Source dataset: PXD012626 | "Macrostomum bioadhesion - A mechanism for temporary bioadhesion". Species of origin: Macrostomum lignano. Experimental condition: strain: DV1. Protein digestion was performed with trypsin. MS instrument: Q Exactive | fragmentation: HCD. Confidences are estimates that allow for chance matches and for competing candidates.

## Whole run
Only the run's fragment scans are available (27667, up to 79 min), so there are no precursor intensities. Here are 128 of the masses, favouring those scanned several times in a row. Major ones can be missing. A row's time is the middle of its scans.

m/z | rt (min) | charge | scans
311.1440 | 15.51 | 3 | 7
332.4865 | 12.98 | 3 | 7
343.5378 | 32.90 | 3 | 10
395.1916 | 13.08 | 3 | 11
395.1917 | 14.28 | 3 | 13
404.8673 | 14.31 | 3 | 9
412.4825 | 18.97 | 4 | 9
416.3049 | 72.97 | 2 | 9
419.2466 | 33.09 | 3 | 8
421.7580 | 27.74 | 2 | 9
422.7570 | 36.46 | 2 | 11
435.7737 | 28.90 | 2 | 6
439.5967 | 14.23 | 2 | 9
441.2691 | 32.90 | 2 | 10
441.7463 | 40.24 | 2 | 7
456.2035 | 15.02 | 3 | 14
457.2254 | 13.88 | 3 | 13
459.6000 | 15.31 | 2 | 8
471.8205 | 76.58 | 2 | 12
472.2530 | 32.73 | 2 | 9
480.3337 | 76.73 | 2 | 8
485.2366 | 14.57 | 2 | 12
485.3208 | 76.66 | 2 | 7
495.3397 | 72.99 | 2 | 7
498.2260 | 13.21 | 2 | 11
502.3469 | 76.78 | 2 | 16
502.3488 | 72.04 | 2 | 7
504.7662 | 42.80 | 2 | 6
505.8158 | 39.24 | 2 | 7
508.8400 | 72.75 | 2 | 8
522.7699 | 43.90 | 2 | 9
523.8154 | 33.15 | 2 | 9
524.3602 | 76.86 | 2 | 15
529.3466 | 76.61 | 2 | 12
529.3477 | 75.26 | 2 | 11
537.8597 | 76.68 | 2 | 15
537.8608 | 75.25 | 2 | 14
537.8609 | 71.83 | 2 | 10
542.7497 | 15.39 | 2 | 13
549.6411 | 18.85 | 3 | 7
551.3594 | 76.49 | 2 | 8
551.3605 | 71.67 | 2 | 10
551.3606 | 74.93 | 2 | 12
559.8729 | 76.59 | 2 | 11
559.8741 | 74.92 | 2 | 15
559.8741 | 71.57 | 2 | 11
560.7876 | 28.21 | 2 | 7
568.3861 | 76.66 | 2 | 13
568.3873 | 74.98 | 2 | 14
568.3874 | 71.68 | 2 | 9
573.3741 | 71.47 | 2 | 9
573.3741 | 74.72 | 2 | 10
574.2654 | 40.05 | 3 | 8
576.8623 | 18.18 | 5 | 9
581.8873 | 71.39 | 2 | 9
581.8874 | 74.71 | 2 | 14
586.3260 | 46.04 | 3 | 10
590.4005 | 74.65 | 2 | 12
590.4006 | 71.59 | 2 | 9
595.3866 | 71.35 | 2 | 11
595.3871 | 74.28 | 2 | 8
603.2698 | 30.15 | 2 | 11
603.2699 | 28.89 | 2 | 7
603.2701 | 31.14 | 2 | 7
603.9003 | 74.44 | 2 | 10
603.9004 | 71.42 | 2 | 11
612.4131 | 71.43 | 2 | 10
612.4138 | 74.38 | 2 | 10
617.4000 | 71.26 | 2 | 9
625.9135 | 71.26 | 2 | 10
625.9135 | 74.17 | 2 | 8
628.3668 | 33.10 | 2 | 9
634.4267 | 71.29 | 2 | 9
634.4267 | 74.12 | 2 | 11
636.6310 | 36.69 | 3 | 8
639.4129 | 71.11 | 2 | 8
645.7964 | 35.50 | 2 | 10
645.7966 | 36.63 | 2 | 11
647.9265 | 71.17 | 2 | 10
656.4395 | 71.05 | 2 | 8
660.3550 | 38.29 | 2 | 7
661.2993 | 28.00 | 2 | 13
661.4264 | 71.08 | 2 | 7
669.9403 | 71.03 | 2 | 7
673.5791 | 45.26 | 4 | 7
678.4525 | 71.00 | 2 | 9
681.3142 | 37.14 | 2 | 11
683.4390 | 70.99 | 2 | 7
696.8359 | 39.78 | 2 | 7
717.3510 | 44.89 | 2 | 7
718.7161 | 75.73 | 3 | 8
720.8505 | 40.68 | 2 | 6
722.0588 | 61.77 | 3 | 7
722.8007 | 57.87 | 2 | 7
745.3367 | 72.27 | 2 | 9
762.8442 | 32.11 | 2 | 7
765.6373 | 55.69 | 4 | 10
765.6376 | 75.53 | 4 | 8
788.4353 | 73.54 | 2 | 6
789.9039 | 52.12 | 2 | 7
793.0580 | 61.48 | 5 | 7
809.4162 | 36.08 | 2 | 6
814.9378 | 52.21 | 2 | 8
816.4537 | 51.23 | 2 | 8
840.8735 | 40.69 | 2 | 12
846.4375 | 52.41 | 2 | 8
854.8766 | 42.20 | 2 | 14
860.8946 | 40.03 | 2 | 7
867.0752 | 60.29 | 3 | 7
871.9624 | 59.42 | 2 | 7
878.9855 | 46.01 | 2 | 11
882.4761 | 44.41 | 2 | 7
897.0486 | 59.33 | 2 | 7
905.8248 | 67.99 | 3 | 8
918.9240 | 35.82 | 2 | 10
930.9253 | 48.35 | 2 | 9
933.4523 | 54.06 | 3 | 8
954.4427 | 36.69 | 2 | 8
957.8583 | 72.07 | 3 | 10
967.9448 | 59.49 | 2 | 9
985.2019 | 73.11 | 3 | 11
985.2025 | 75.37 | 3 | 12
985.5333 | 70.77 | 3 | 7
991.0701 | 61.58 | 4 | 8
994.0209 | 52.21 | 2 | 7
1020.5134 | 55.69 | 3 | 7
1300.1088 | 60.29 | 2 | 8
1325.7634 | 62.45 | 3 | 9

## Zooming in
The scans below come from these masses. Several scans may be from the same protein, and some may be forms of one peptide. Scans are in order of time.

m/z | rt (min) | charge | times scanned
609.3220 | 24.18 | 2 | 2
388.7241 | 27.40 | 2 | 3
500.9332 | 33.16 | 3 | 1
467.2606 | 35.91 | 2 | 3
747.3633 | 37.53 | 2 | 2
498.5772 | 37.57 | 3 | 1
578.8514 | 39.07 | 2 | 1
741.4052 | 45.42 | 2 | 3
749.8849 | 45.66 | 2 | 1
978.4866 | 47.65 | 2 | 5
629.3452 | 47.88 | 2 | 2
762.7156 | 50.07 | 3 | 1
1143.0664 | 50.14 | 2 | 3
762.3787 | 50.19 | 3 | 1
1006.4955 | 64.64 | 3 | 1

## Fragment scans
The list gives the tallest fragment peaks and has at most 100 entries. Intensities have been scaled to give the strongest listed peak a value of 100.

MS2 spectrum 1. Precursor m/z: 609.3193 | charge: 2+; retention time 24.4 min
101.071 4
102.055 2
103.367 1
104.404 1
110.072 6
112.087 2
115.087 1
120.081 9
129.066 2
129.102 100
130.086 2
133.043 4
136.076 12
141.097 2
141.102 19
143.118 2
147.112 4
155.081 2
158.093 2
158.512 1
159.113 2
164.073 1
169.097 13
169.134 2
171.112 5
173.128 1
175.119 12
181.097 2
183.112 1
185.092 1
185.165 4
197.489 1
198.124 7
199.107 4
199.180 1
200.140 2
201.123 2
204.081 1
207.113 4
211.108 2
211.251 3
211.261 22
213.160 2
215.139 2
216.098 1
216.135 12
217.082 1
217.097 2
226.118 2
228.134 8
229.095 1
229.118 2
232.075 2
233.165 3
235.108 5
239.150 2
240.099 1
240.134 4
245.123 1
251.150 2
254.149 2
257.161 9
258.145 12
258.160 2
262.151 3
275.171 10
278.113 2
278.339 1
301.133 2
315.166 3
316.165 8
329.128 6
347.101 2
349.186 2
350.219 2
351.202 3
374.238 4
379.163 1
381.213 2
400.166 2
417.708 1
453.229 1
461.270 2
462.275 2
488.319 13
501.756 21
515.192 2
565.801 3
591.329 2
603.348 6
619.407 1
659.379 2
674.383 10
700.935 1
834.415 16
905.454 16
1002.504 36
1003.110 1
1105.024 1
Leading candidate: SKPAC(cam)ADLLSR (prob. 99%)
From: Carboxypeptidase (A0A1I8H396)
Marked peaks: 1002.504 is y9; 501.756 is y9²⁺; 905.454 is y8; 834.415 is y7; 488.319 is y4; 175.119 is y1; 216.135 is b2; 674.383 is y6; 198.124 is b2-H2O; 603.348 is y5; 329.128 is internal PAC(cam); 133.043 is immonium C(cam); 199.107 is b2-NH3; 262.151 is y2; 565.801 is y10²⁺; 515.192 is internal PAC(cam)AD; 112.087 is immonium R-NH3; 347.101 is internal C(cam)AD; 158.093 is y1-NH3; 400.166 is internal PAC(cam)A; 245.123 is y2-NH3; 417.708 is y7²⁺; 453.229 is y8²⁺

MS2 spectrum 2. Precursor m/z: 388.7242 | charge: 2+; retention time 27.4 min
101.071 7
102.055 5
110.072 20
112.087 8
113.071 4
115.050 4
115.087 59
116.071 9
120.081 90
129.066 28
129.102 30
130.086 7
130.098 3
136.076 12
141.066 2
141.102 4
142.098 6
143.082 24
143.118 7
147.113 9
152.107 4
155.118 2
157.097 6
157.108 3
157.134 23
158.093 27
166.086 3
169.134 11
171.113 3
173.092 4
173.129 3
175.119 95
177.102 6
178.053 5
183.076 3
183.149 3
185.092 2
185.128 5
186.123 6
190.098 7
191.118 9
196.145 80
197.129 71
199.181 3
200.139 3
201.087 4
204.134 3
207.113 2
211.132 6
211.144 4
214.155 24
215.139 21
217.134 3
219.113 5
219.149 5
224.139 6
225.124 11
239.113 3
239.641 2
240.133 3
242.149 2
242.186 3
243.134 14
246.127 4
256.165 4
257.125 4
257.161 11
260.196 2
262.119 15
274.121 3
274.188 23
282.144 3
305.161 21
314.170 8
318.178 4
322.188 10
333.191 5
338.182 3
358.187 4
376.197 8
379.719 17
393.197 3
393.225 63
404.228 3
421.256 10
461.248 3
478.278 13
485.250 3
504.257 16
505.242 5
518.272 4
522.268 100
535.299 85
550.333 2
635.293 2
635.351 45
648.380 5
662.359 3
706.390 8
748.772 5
Leading candidate: QIGGFVR (prob. 99%)
From: Carboxypeptidase (A0A1I8H396)
Marked peaks: 175.119 is y1; 120.081 is immonium F; 535.299 is y5; 158.093 is y1-NH3; 214.155 is a2; 274.188 is y2; 379.719 is precursor-H2O²⁺; 262.119 is internal GGF; 478.278 is y4; 225.124 is b2-NH3; 257.161 is y2-NH3; 421.256 is y3; 112.087 is immonium R-NH3; 101.071 is a1; 224.139 is b2-H2O; 648.380 is y6; 518.272 is y5-NH3; 404.228 is y3-NH3; 485.250 is b5-H2O; 157.108 is y1-H2O; 282.144 is b3-NH3; 338.182 is b4-H2O; 461.248 is y4-NH3; 239.641 is y4²⁺; 242.149 is b2

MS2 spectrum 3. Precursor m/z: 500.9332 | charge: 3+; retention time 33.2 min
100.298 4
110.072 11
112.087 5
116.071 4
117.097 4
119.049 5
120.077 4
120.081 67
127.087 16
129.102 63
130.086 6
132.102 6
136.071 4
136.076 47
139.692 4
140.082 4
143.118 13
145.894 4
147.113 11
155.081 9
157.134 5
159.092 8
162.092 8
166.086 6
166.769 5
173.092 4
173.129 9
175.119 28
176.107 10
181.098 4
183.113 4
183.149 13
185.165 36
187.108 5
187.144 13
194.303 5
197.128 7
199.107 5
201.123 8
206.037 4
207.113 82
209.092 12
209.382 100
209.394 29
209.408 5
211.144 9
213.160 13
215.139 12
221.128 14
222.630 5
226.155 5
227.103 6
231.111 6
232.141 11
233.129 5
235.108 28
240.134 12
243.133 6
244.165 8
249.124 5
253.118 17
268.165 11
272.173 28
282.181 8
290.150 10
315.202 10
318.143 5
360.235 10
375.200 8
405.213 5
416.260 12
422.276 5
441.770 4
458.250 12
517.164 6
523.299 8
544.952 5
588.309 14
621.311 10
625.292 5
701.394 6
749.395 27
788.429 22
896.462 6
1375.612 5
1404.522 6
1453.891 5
Leading candidate: SFLEKFPEYKGR (prob. 95%)
From: Carboxypeptidase (A0A1I8H396)
Marked peaks: 207.113 is a2; 120.081 is immonium F; 136.076 is immonium Y; 235.108 is b2; 175.119 is y1; 749.395 is y6; 588.309 is b5-NH3; 232.141 is y2; 360.235 is y3; 523.299 is y4; 375.200 is y6²⁺; 896.462 is y7; 405.213 is internal EKF; 112.087 is immonium R-NH3

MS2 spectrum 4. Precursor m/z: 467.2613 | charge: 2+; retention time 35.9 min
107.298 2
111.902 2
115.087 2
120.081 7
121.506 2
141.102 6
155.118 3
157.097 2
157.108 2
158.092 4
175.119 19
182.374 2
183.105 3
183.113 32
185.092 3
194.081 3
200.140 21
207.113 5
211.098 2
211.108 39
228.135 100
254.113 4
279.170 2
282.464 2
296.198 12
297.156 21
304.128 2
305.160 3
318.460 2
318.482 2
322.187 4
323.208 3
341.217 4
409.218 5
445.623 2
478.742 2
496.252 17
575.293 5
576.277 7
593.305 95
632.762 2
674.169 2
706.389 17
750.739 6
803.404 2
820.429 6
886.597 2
Leading candidate: VQLM(ox)SALR (prob. 35%)
From: Photolyase/cryptochrome alpha/beta domain-containing protein (A0A1I8FD72), if the peptide is right
Marked peaks: 228.135 is b2; 593.305 is y5; 211.108 is b2-NH3; 200.140 is a2; 297.156 is y5²⁺; 175.119 is y1; 706.389 is y6; 576.277 is y5-NH3; 409.218 is y7-NH3²⁺; 341.217 is b3; 158.092 is y1-NH3; 323.208 is b3-H2O; 157.108 is y1-H2O

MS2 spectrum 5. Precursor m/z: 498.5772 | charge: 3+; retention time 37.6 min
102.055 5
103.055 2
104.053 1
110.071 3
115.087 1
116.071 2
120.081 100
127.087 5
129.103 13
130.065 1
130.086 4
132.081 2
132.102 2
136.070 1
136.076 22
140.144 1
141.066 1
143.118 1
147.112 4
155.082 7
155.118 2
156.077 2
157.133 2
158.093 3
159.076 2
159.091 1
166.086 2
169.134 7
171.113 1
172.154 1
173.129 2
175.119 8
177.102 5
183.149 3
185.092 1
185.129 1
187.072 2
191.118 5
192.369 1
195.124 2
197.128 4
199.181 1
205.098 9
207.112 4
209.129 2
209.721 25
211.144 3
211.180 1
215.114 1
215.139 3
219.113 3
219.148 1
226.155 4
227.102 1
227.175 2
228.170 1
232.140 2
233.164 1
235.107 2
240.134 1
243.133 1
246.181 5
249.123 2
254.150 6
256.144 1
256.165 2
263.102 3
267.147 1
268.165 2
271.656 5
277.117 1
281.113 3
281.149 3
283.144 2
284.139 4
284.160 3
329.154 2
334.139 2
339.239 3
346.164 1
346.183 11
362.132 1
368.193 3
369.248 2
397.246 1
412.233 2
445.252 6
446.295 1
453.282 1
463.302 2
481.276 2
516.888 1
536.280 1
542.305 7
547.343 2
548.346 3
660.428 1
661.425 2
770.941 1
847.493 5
Leading candidate: KPWYFDDPVNGR (prob. 99%)
From: Carboxypeptidase (A0A1I8H396)
Marked peaks: 120.081 is immonium F; 136.076 is immonium Y; 346.183 is y3; 175.119 is y1; 169.134 is internal PV-CO; 542.305 is y5; 445.252 is y4; 271.656 is y5²⁺; 226.155 is b2; 284.139 is internal PW; 197.128 is internal PV; 263.102 is internal FD; 368.193 is internal PVNG; 158.093 is y1-NH3; 232.140 is y2; 235.107 is internal FD-CO; 412.233 is b3; 329.154 is y3-NH3; 209.129 is b2-NH3; 159.091 is immonium W; 215.114 is y2-NH3; 256.144 is internal PW-CO
Looks chimeric with: FGELTSIVK (2+, m/z 497.28): 147.112 is y1; 205.098 is b2; 246.181 is y2; 334.139 is b3; 446.295 is y4; 547.343 is y5; 660.428 is y6

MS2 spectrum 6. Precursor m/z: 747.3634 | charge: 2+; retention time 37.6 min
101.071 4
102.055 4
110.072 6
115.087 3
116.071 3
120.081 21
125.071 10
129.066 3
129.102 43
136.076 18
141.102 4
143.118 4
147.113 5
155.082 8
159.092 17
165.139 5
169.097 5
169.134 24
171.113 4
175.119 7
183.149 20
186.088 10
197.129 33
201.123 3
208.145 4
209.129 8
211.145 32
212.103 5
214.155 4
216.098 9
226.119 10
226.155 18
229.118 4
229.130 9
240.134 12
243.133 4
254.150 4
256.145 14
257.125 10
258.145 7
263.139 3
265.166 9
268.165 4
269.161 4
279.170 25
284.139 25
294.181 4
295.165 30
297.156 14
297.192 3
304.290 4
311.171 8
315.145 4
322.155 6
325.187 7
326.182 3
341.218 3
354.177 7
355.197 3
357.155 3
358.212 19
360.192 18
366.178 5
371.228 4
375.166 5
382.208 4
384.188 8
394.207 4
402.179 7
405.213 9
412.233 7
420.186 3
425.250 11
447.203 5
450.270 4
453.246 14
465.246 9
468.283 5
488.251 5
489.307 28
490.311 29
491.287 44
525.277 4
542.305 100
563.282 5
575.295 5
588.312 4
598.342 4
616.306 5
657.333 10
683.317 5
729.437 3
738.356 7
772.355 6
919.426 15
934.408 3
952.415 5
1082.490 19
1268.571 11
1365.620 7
Same neutral mass as scan 5, in a different charge state and at about the same time. The peaks in common include that scan's b2, b3, y1 and y5.
Leading candidate: KPWYFDDPVNGR (prob. 99%)
From: Carboxypeptidase (A0A1I8H396)
Marked peaks: 542.305 is y5; 120.081 is immonium F; 1082.490 is y9; 226.155 is b2; 136.076 is immonium Y; 159.092 is immonium W; 919.426 is y8; 1268.571 is y10; 657.333 is y6; 311.171 is internal PVN; 209.129 is b2-NH3; 1365.620 is y11; 175.119 is y1; 412.233 is b3; 738.356 is precursor-H2O²⁺; 772.355 is y7; 447.203 is internal PWY; 683.317 is y11²⁺; 952.415 is b7; 575.295 is b4; 525.277 is y5-NH3; 208.145 is b2-H2O; 934.408 is b7-H2O

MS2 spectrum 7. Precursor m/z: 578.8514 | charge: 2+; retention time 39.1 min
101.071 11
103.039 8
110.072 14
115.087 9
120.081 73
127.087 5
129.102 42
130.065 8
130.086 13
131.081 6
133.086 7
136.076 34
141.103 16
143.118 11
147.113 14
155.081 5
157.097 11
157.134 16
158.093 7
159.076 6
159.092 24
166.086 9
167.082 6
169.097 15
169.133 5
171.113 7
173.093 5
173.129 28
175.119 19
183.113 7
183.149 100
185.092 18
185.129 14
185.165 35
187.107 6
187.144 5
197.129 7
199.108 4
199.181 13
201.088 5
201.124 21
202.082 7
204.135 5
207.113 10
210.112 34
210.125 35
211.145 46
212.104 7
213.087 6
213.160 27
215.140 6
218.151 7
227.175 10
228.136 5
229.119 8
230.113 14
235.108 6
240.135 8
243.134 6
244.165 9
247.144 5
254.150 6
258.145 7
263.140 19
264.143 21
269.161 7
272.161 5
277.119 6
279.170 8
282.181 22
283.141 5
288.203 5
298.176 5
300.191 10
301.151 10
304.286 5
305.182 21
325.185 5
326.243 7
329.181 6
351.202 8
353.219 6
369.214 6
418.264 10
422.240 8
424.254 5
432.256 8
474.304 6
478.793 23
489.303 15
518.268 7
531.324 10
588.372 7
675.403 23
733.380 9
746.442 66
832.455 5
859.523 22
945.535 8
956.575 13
Leading candidate: ISPLASVALSAK (prob. 99%)
From: RNA helicase (BOX15_Mlig008009g1, A0A267ERU7)
Marked peaks: 746.442 is y8; 129.102 is y1-H2O; 173.129 is a2; 478.793 is y10²⁺; 675.403 is y7; 282.181 is internal PLA; 859.523 is y9; 201.124 is b2; 305.182 is y3; 489.303 is y5; 147.113 is y1; 956.575 is y10; 130.086 is y1-NH3; 418.264 is y4; 240.135 is internal ASV-H2O; 183.113 is b2-H2O; 218.151 is y2; 258.145 is internal ASV; 588.372 is y6; 369.214 is internal SPLA; 254.150 is internal LAS-H2O; 329.181 is internal ASVA; 298.176 is b3; 272.161 is internal LAS

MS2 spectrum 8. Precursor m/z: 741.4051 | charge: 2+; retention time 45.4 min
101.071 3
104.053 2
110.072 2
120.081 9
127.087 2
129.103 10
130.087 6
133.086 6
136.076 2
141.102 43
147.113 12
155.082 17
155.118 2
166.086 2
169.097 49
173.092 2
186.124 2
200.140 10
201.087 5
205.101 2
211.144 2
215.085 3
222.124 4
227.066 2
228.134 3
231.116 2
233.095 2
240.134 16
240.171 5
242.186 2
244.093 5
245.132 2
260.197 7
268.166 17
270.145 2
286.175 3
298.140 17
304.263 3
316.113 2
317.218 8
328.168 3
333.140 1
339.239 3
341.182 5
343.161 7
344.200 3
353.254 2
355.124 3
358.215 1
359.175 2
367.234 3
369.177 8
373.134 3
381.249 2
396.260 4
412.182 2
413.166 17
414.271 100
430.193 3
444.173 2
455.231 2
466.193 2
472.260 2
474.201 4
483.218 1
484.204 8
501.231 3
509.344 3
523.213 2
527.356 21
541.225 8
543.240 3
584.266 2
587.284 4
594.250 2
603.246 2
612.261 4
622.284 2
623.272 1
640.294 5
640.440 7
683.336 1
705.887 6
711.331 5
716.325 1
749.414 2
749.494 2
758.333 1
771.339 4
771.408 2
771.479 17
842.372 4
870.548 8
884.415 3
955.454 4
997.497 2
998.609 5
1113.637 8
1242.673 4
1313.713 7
Leading candidate: APAEDQVMILPGLK (prob. 99%)
From: Carboxypeptidase (A0A1I8H396)
Marked peaks: 414.271 is y4; 169.097 is b2; 141.102 is a2; 527.356 is y5; 298.140 is internal PAE; 268.166 is internal LPG; 413.166 is internal PAED; 771.479 is y7; 155.082 is internal PG; 240.134 is b3; 147.113 is y1; 200.140 is internal QV-CO; 129.103 is y1-H2O; 870.548 is y8; 541.225 is internal PAEDQ; 1113.637 is y10; 369.177 is b4; 484.204 is b5; 317.218 is y3; 343.161 is internal DQV; 260.197 is y2; 1313.713 is y12; 640.440 is y6; 130.087 is y1-NH3; 705.887 is y13²⁺; 640.294 is internal PAEDQV; 341.182 is a4; 244.093 is internal DQ; 201.087 is internal AE; 711.331 is b7; 998.609 is y9; 222.124 is b3-H2O; 1242.673 is y11; 474.201 is internal DQVM; 955.454 is b9; 396.260 is y4-H2O; 842.372 is b8; 612.261 is b6; 344.200 is internal VMI; 355.124 is internal EDQ-H2O; 101.071 is immonium Q; 228.134 is internal QV; 373.134 is internal EDQ; 104.053 is immonium M; 359.175 is internal QVM; 444.173 is internal AEDQ; 466.193 is b5-H2O; 245.132 is internal MI; 211.144 is internal LP; 472.260 is internal QVMI; 127.087 is internal PG-CO; 231.116 is internal VM; 316.113 is internal AED; 594.250 is b6-H2O; 381.249 is internal ILPG; 242.186 is y2-H2O; 173.092 is internal AE-CO; 584.266 is a6; 683.336 is a7; 358.215 is internal MIL

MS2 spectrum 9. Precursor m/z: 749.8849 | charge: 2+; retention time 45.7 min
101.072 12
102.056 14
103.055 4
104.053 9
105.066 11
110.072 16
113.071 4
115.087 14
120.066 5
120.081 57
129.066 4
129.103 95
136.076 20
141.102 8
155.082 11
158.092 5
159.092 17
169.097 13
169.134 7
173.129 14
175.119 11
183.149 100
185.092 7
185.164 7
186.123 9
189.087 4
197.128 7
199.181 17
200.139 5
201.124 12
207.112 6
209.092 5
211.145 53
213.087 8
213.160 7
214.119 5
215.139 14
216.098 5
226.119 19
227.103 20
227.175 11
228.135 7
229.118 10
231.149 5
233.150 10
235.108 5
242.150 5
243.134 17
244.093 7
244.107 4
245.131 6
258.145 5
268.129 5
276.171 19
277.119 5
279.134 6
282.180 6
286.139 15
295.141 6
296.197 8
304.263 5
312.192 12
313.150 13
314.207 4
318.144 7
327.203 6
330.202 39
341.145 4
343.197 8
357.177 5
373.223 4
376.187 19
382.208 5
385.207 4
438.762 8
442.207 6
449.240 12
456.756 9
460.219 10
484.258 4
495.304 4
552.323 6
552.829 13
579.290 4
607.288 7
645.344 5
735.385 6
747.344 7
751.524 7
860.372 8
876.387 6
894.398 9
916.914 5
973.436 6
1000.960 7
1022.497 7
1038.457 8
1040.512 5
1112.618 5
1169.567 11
Leading candidate: FKPQSFFGTEPIT (prob. 99%)
From: RNA helicase (BOX15_Mlig008009g1, A0A267ERU7)
Marked peaks: 120.081 is immonium F; 330.202 is y3; 276.171 is b2; 215.139 is y2-H2O; 102.056 is y1-H2O; 312.192 is y3-H2O; 101.072 is immonium Q; 1169.567 is b10; 233.150 is y2; 735.385 is b6; 1040.512 is b9; 120.066 is y1; 373.223 is b3; 484.258 is b4-NH3

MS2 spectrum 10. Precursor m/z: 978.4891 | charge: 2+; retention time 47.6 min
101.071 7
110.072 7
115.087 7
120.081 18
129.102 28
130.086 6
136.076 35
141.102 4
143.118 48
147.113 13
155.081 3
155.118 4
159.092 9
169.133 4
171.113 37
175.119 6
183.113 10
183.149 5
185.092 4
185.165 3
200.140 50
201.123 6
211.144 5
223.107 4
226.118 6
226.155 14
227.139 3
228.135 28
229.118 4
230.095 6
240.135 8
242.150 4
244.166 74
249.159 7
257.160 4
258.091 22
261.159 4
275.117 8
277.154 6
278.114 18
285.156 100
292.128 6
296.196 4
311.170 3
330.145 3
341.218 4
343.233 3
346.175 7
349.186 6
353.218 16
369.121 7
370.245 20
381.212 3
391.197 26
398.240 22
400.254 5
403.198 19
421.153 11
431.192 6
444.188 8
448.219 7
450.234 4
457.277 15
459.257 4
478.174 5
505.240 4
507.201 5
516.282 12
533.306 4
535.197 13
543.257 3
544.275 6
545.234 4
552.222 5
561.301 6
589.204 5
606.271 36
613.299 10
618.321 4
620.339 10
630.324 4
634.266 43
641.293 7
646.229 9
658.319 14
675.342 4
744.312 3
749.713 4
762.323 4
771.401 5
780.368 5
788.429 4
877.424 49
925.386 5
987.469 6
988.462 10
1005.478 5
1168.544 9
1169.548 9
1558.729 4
Leading candidate: GLNIYNLYQPC(cam)YGGVPK (prob. 99%)
From: Carboxypeptidase (A0A1I8H396)
Marked peaks: 285.156 is b3; 244.166 is y2; 200.140 is internal LN-CO; 877.424 is y8; 143.118 is a2; 634.266 is internal PC(cam)YGGV; 171.113 is b2; 136.076 is immonium Y; 129.102 is y1-H2O; 228.135 is internal LN; 391.197 is internal NIY; 258.091 is internal PC(cam); 398.240 is b4; 370.245 is a4; 278.114 is internal YN; 457.277 is y5; 226.155 is y2-H2O; 658.319 is b6-NH3; 147.113 is y1; 535.197 is internal PC(cam)YGG; 421.153 is internal PC(cam)Y; 988.462 is y9-NH3; 620.339 is y6; 1169.548 is y10+i; 1168.544 is y10; 101.071 is immonium Q; 249.159 is internal IY-CO; 226.118 is internal QP; 561.301 is b5; 292.128 is internal YQ; 544.275 is b5-NH3; 230.095 is internal PC(cam)-CO; 130.086 is y1-NH3; 277.154 is internal IY; 771.401 is b7-NH3; 780.368 is y7; 478.174 is internal PC(cam)YG; 1005.478 is y9; 400.254 is y4; 788.429 is b7; 675.342 is b6; 533.306 is a5; 257.160 is a3; 505.240 is internal NIYN; 341.218 is internal LNI; 1558.729 is y13; 311.170 is internal GGVP; 343.233 is y3; 227.139 is y2-NH3; 381.212 is b4-NH3

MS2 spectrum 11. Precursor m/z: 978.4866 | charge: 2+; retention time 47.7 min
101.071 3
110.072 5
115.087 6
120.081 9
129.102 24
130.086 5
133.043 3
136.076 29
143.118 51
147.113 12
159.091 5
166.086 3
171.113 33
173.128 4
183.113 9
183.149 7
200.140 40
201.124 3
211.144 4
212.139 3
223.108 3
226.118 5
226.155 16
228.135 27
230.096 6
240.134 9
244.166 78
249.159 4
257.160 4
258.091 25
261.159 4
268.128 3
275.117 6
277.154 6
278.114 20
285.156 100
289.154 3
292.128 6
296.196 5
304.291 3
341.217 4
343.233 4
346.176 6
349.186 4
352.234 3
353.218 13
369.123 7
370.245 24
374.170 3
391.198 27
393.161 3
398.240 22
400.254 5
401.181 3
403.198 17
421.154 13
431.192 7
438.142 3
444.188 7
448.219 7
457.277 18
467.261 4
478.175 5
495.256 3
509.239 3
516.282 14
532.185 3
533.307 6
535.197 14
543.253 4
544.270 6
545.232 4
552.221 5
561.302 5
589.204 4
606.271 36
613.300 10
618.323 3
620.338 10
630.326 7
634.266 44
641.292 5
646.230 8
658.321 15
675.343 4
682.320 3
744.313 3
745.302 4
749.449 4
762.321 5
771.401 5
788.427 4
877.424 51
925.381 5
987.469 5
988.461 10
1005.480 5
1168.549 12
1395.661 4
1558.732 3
Same precursor as scan 10 and at about the same time. Recurring here: scan 10's y3, y4, y5, y6, y8, y9, y10 and y13.
Leading candidate: GLNIYNLYQPC(cam)YGGVPK (prob. 99%)
From: Carboxypeptidase (A0A1I8H396)
Marked peaks: 285.156 is b3; 244.166 is y2; 143.118 is a2; 877.424 is y8; 634.266 is internal PC(cam)YGGV; 200.140 is internal LN-CO; 171.113 is b2; 136.076 is immonium Y; 228.135 is internal LN; 391.198 is internal NIY; 258.091 is internal PC(cam); 370.245 is a4; 129.102 is y1-H2O; 398.240 is b4; 278.114 is internal YN; 457.277 is y5; 226.155 is y2-H2O; 658.321 is b6-NH3; 535.197 is internal PC(cam)YGG; 421.154 is internal PC(cam)Y; 147.113 is y1; 1168.549 is y10; 988.461 is y9-NH3; 620.338 is y6; 230.096 is internal PC(cam)-CO; 533.307 is a5; 292.128 is internal YQ; 277.154 is internal IY; 544.270 is b5-NH3; 771.401 is b7-NH3; 1005.480 is y9; 561.302 is b5; 130.086 is y1-NH3; 226.118 is internal QP; 400.254 is y4; 478.175 is internal PC(cam)YG; 343.233 is y3; 249.159 is internal IY-CO; 788.427 is b7; 675.343 is b6; 257.160 is a3; 1395.661 is y12; 341.217 is internal LNI; 438.142 is internal C(cam)YGG; 1558.732 is y13; 101.071 is immonium Q; 133.043 is immonium C(cam); 268.128 is b3-NH3

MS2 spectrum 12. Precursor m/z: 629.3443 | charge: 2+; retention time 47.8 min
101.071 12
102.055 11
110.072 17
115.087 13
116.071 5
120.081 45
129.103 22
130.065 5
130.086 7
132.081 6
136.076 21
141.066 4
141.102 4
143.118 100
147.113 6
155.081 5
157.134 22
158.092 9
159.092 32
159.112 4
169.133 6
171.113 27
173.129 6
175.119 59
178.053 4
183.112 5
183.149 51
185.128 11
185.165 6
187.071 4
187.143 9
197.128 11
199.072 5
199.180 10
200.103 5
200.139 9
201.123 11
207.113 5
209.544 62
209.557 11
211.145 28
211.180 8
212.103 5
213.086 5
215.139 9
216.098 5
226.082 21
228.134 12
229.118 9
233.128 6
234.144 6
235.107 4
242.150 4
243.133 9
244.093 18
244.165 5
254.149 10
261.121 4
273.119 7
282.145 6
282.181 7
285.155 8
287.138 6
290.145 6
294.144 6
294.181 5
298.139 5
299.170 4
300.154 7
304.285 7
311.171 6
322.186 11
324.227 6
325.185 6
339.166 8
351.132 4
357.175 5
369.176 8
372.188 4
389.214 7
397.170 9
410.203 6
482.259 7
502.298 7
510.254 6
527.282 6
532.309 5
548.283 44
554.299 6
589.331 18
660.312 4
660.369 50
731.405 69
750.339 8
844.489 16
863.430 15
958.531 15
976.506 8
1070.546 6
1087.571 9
Leading candidate: GIENLAASLVDR (prob. 99%)
From: RNA helicase (BOX15_Mlig008009g1, A0A267ERU7)
Marked peaks: 143.118 is a2; 731.405 is y7; 175.119 is y1; 660.369 is y6; 171.113 is b2; 589.331 is y5; 844.489 is y8; 958.531 is y9; 102.055 is immonium E; 158.092 is y1-NH3; 397.170 is b4-NH3; 1087.571 is y10; 339.166 is internal IEN-H2O; 300.154 is b3; 502.298 is y4; 389.214 is y3; 273.119 is y2-NH3; 290.145 is y2; 282.145 is b3-H2O; 510.254 is b5-NH3; 527.282 is b5; 1070.546 is y10-NH3; 357.175 is internal IEN; 299.170 is internal NLA; 372.188 is y3-NH3

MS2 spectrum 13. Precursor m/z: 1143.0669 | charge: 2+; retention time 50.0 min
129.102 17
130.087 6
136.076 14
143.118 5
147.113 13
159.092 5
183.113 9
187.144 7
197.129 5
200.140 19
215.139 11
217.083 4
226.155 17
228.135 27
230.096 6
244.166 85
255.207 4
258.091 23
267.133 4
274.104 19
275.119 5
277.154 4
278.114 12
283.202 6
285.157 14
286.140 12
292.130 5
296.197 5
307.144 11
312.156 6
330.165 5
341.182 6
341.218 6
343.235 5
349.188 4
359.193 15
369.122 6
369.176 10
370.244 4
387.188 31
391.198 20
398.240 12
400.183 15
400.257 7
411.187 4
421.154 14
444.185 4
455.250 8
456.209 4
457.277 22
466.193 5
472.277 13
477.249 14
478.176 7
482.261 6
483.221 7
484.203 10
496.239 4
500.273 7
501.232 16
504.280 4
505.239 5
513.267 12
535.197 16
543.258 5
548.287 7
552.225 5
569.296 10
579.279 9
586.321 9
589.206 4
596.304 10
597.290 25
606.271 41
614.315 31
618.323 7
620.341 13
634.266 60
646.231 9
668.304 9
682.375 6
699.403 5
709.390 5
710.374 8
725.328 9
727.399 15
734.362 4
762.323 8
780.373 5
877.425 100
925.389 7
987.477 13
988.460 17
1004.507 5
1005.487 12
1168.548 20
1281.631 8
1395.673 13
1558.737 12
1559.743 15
Relative to scan 10, the neutral mass is about 329.16 Da heavier. Recurring here: scan 10's y4, y5, y6, y7, y8, y9, y10 and y13. Shifted by that mass: scan 10's b2 to 500.273 (b5 here), b3 to 614.315 (b6 here), b4 to 727.399 (b7 here), b6 to 1004.507 (b9 here).
Leading candidate: ITDGLNIYNLYQPC(cam)YGGVPK (prob. 99%)
From: Carboxypeptidase (A0A1I8H396)
Marked peaks: 877.425 is y8; 244.166 is y2; 634.266 is internal PC(cam)YGGV; 614.315 is b6; 387.188 is b4; 228.135 is internal LN; 597.290 is b6-NH3; 258.091 is internal PC(cam); 457.277 is y5; 391.198 is internal NIY; 1168.548 is y10; 274.104 is internal TDG; 200.140 is internal LN-CO; 129.102 is y1-H2O; 226.155 is y2-H2O; 988.460 is y9-NH3; 535.197 is internal PC(cam)YGG; 359.193 is a4; 400.183 is internal DGLN; 1559.743 is y13+i; 727.399 is b7; 136.076 is immonium Y; 285.157 is internal GLN; 421.154 is internal PC(cam)Y; 987.477 is b9-NH3; 472.277 is a5; 147.113 is y1; 620.341 is y6; 1395.673 is y12; 1558.737 is y13; 286.140 is internal DGL; 278.114 is internal YN; 1005.487 is y9; 398.240 is internal GLNI; 215.139 is b2; 596.304 is b6-H2O; 369.176 is b4-H2O; 586.321 is a6; 710.374 is b7-NH3; 1281.631 is y11; 500.273 is b5; 400.257 is y4; 187.144 is a2; 478.176 is internal PC(cam)YG; 482.261 is b5-H2O; 230.096 is internal PC(cam)-CO; 312.156 is b3-H2O; 341.218 is internal LNI; 130.087 is y1-NH3; 343.235 is y3; 1004.507 is b9; 699.403 is a7; 292.130 is internal YQ; 330.165 is b3; 505.239 is internal NIYN; 197.129 is b2-H2O; 709.390 is b7-H2O; 780.373 is y7; 217.083 is internal TD; 504.280 is internal LNIY; 277.154 is internal IY

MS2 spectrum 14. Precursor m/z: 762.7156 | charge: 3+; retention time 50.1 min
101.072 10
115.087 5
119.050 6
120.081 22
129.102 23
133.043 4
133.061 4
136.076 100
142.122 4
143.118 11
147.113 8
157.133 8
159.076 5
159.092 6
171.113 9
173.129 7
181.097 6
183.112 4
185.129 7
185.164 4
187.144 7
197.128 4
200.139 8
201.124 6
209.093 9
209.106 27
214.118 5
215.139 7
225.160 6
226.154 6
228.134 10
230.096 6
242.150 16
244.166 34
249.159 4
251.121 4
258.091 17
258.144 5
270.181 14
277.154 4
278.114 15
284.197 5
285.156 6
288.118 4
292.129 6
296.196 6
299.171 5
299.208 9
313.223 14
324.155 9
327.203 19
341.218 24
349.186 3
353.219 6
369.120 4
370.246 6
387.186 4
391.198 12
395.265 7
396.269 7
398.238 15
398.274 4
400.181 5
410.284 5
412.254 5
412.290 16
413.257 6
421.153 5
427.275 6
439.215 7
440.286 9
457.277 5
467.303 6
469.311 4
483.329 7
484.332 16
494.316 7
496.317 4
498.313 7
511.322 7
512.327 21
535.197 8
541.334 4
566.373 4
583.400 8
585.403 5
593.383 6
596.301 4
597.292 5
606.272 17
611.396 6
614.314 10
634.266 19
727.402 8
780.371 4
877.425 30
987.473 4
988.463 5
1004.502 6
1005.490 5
Leading candidate: ITDGLNIYNLYQPC(cam)YGGVPK with an M+1 precursor (prob. 99%)
From: Carboxypeptidase (A0A1I8H396)
Marked peaks: 136.076 is immonium Y; 244.166 is y2; 877.425 is y8; 341.218 is internal LNI; 129.102 is y1-H2O; 634.266 is internal PC(cam)YGGV; 398.238 is internal GLNI; 278.114 is internal YGG; 391.198 is internal NIY; 101.072 is immonium Q; 614.314 is b6; 727.402 is b7; 147.113 is y1; 535.197 is internal PC(cam)YGG; 439.215 is y8²⁺; 215.139 is b2; 187.144 is a2; 1004.502 is b9; 285.156 is internal GLN; 226.154 is y2-H2O; 457.277 is y5; 597.292 is b6-NH3; 988.463 is y9-NH3; 214.118 is internal GGV; 1005.490 is y9; 421.153 is internal PC(cam)Y; 400.181 is internal DGLN; 197.128 is b2-H2O; 133.043 is immonium C(cam); 387.186 is b4; 987.473 is b9-NH3; 596.301 is b6-H2O; 780.371 is y7

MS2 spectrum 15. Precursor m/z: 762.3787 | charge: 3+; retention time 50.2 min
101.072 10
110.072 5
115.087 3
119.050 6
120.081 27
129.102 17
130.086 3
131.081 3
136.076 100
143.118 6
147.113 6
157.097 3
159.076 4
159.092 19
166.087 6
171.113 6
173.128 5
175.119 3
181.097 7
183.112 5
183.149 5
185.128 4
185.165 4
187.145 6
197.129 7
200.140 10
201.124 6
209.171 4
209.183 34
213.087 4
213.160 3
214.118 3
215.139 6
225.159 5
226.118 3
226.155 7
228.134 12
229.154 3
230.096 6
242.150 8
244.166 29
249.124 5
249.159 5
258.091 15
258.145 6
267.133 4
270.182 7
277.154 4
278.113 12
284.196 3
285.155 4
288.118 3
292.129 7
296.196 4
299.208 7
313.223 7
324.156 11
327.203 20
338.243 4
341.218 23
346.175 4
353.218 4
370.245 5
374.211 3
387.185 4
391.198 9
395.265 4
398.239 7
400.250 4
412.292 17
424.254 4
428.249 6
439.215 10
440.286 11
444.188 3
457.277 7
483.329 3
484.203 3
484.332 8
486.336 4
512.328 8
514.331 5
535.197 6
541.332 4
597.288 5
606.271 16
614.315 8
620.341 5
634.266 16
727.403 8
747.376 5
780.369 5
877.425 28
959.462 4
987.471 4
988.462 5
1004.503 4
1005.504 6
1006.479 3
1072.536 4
Same neutral mass as scan 13, at another charge and at about the same time. Shared peaks include that scan's b9, y1, y2, y4, y5, y6, y7 and y8.
Leading candidate: ITDGLNIYNLYQPC(cam)YGGVPK (prob. 99%)
From: Carboxypeptidase (A0A1I8H396)
Marked peaks: 136.076 is immonium Y; 244.166 is y2; 877.425 is y8; 341.218 is internal LNI; 129.102 is y1-H2O; 634.266 is internal PC(cam)YGGV; 278.113 is internal YGG; 101.072 is immonium Q; 439.215 is y8²⁺; 391.198 is internal NIY; 614.315 is b6; 727.403 is b7; 197.129 is b2-H2O; 457.277 is y5; 398.239 is internal GLNI; 226.155 is y2-H2O; 215.139 is b2; 535.197 is internal PC(cam)YGG; 187.145 is a2; 147.113 is y1; 988.462 is y9-NH3; 620.341 is y6; 780.369 is y7; 597.288 is b6-NH3; 387.185 is b4; 400.250 is y4; 1004.503 is b9; 285.155 is internal GLN; 987.471 is b9-NH3; 214.118 is internal GGV; 130.086 is y1-NH3

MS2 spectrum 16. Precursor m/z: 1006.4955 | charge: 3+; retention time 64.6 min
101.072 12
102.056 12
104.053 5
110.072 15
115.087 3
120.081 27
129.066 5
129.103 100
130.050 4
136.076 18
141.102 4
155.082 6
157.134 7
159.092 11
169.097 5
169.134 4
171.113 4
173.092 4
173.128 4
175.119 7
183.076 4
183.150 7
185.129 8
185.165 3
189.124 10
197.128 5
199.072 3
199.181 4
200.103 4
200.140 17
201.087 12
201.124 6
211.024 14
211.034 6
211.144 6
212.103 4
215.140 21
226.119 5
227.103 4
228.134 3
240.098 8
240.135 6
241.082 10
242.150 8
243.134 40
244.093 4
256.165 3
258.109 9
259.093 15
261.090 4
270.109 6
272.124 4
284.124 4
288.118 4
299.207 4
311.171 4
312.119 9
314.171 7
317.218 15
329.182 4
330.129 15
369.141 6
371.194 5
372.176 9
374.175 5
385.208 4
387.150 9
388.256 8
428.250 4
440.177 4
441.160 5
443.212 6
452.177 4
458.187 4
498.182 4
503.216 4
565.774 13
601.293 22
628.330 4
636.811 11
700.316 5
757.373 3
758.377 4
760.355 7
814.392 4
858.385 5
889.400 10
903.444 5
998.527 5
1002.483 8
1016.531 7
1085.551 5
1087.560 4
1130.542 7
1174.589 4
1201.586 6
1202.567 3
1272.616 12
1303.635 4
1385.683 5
Leading candidate: not identified

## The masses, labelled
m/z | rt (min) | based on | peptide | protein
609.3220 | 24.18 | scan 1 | SKPAC(cam)ADLLSR | Carboxypeptidase (A0A1I8H396)
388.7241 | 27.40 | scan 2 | QIGGFVR | Carboxypeptidase (A0A1I8H396)
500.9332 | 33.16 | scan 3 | SFLEKFPEYKGR | Carboxypeptidase (A0A1I8H396)
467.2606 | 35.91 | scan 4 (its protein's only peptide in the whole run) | VQLM(ox)SALR (only a guess) | Photolyase/cryptochrome alpha/beta domain-containing protein (A0A1I8FD72), if the peptide is right (rests on one peptide)
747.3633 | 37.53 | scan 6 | KPWYFDDPVNGR | Carboxypeptidase (A0A1I8H396)
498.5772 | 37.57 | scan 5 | KPWYFDDPVNGR | Carboxypeptidase (A0A1I8H396)
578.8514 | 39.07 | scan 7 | ISPLASVALSAK | RNA helicase (A0A267ERU7)
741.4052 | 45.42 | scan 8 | APAEDQVMILPGLK | Carboxypeptidase (A0A1I8H396)
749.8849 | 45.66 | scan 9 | FKPQSFFGTEPIT | RNA helicase (A0A267ERU7)
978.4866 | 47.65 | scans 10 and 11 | GLNIYNLYQPC(cam)YGGVPK | Carboxypeptidase (A0A1I8H396)
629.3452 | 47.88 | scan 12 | GIENLAASLVDR | RNA helicase (A0A267ERU7)
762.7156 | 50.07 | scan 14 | ITDGLNIYNLYQPC(cam)YGGVPK with an M+1 precursor | Carboxypeptidase (A0A1I8H396)
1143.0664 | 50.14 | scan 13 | ITDGLNIYNLYQPC(cam)YGGVPK | Carboxypeptidase (A0A1I8H396)
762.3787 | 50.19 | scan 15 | ITDGLNIYNLYQPC(cam)YGGVPK | Carboxypeptidase (A0A1I8H396)
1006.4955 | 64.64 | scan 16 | unknown | -

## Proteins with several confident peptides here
- Scans 1, 2, 3, 5, 6, 8, 10, 11, 13, 14 and 15: 7 peptides of Carboxypeptidase (A0A1I8H396). These scans cover residues 24-37, 154-165, 251-261, 265-284 and 451-469 of its 508 residues.
- Scans 7, 9 and 12: 3 peptides of RNA helicase (BOX15_Mlig008009g1, A0A267ERU7). These scans cover residues 32-43, 1050-1062 and 1145-1156 of its 1778 residues.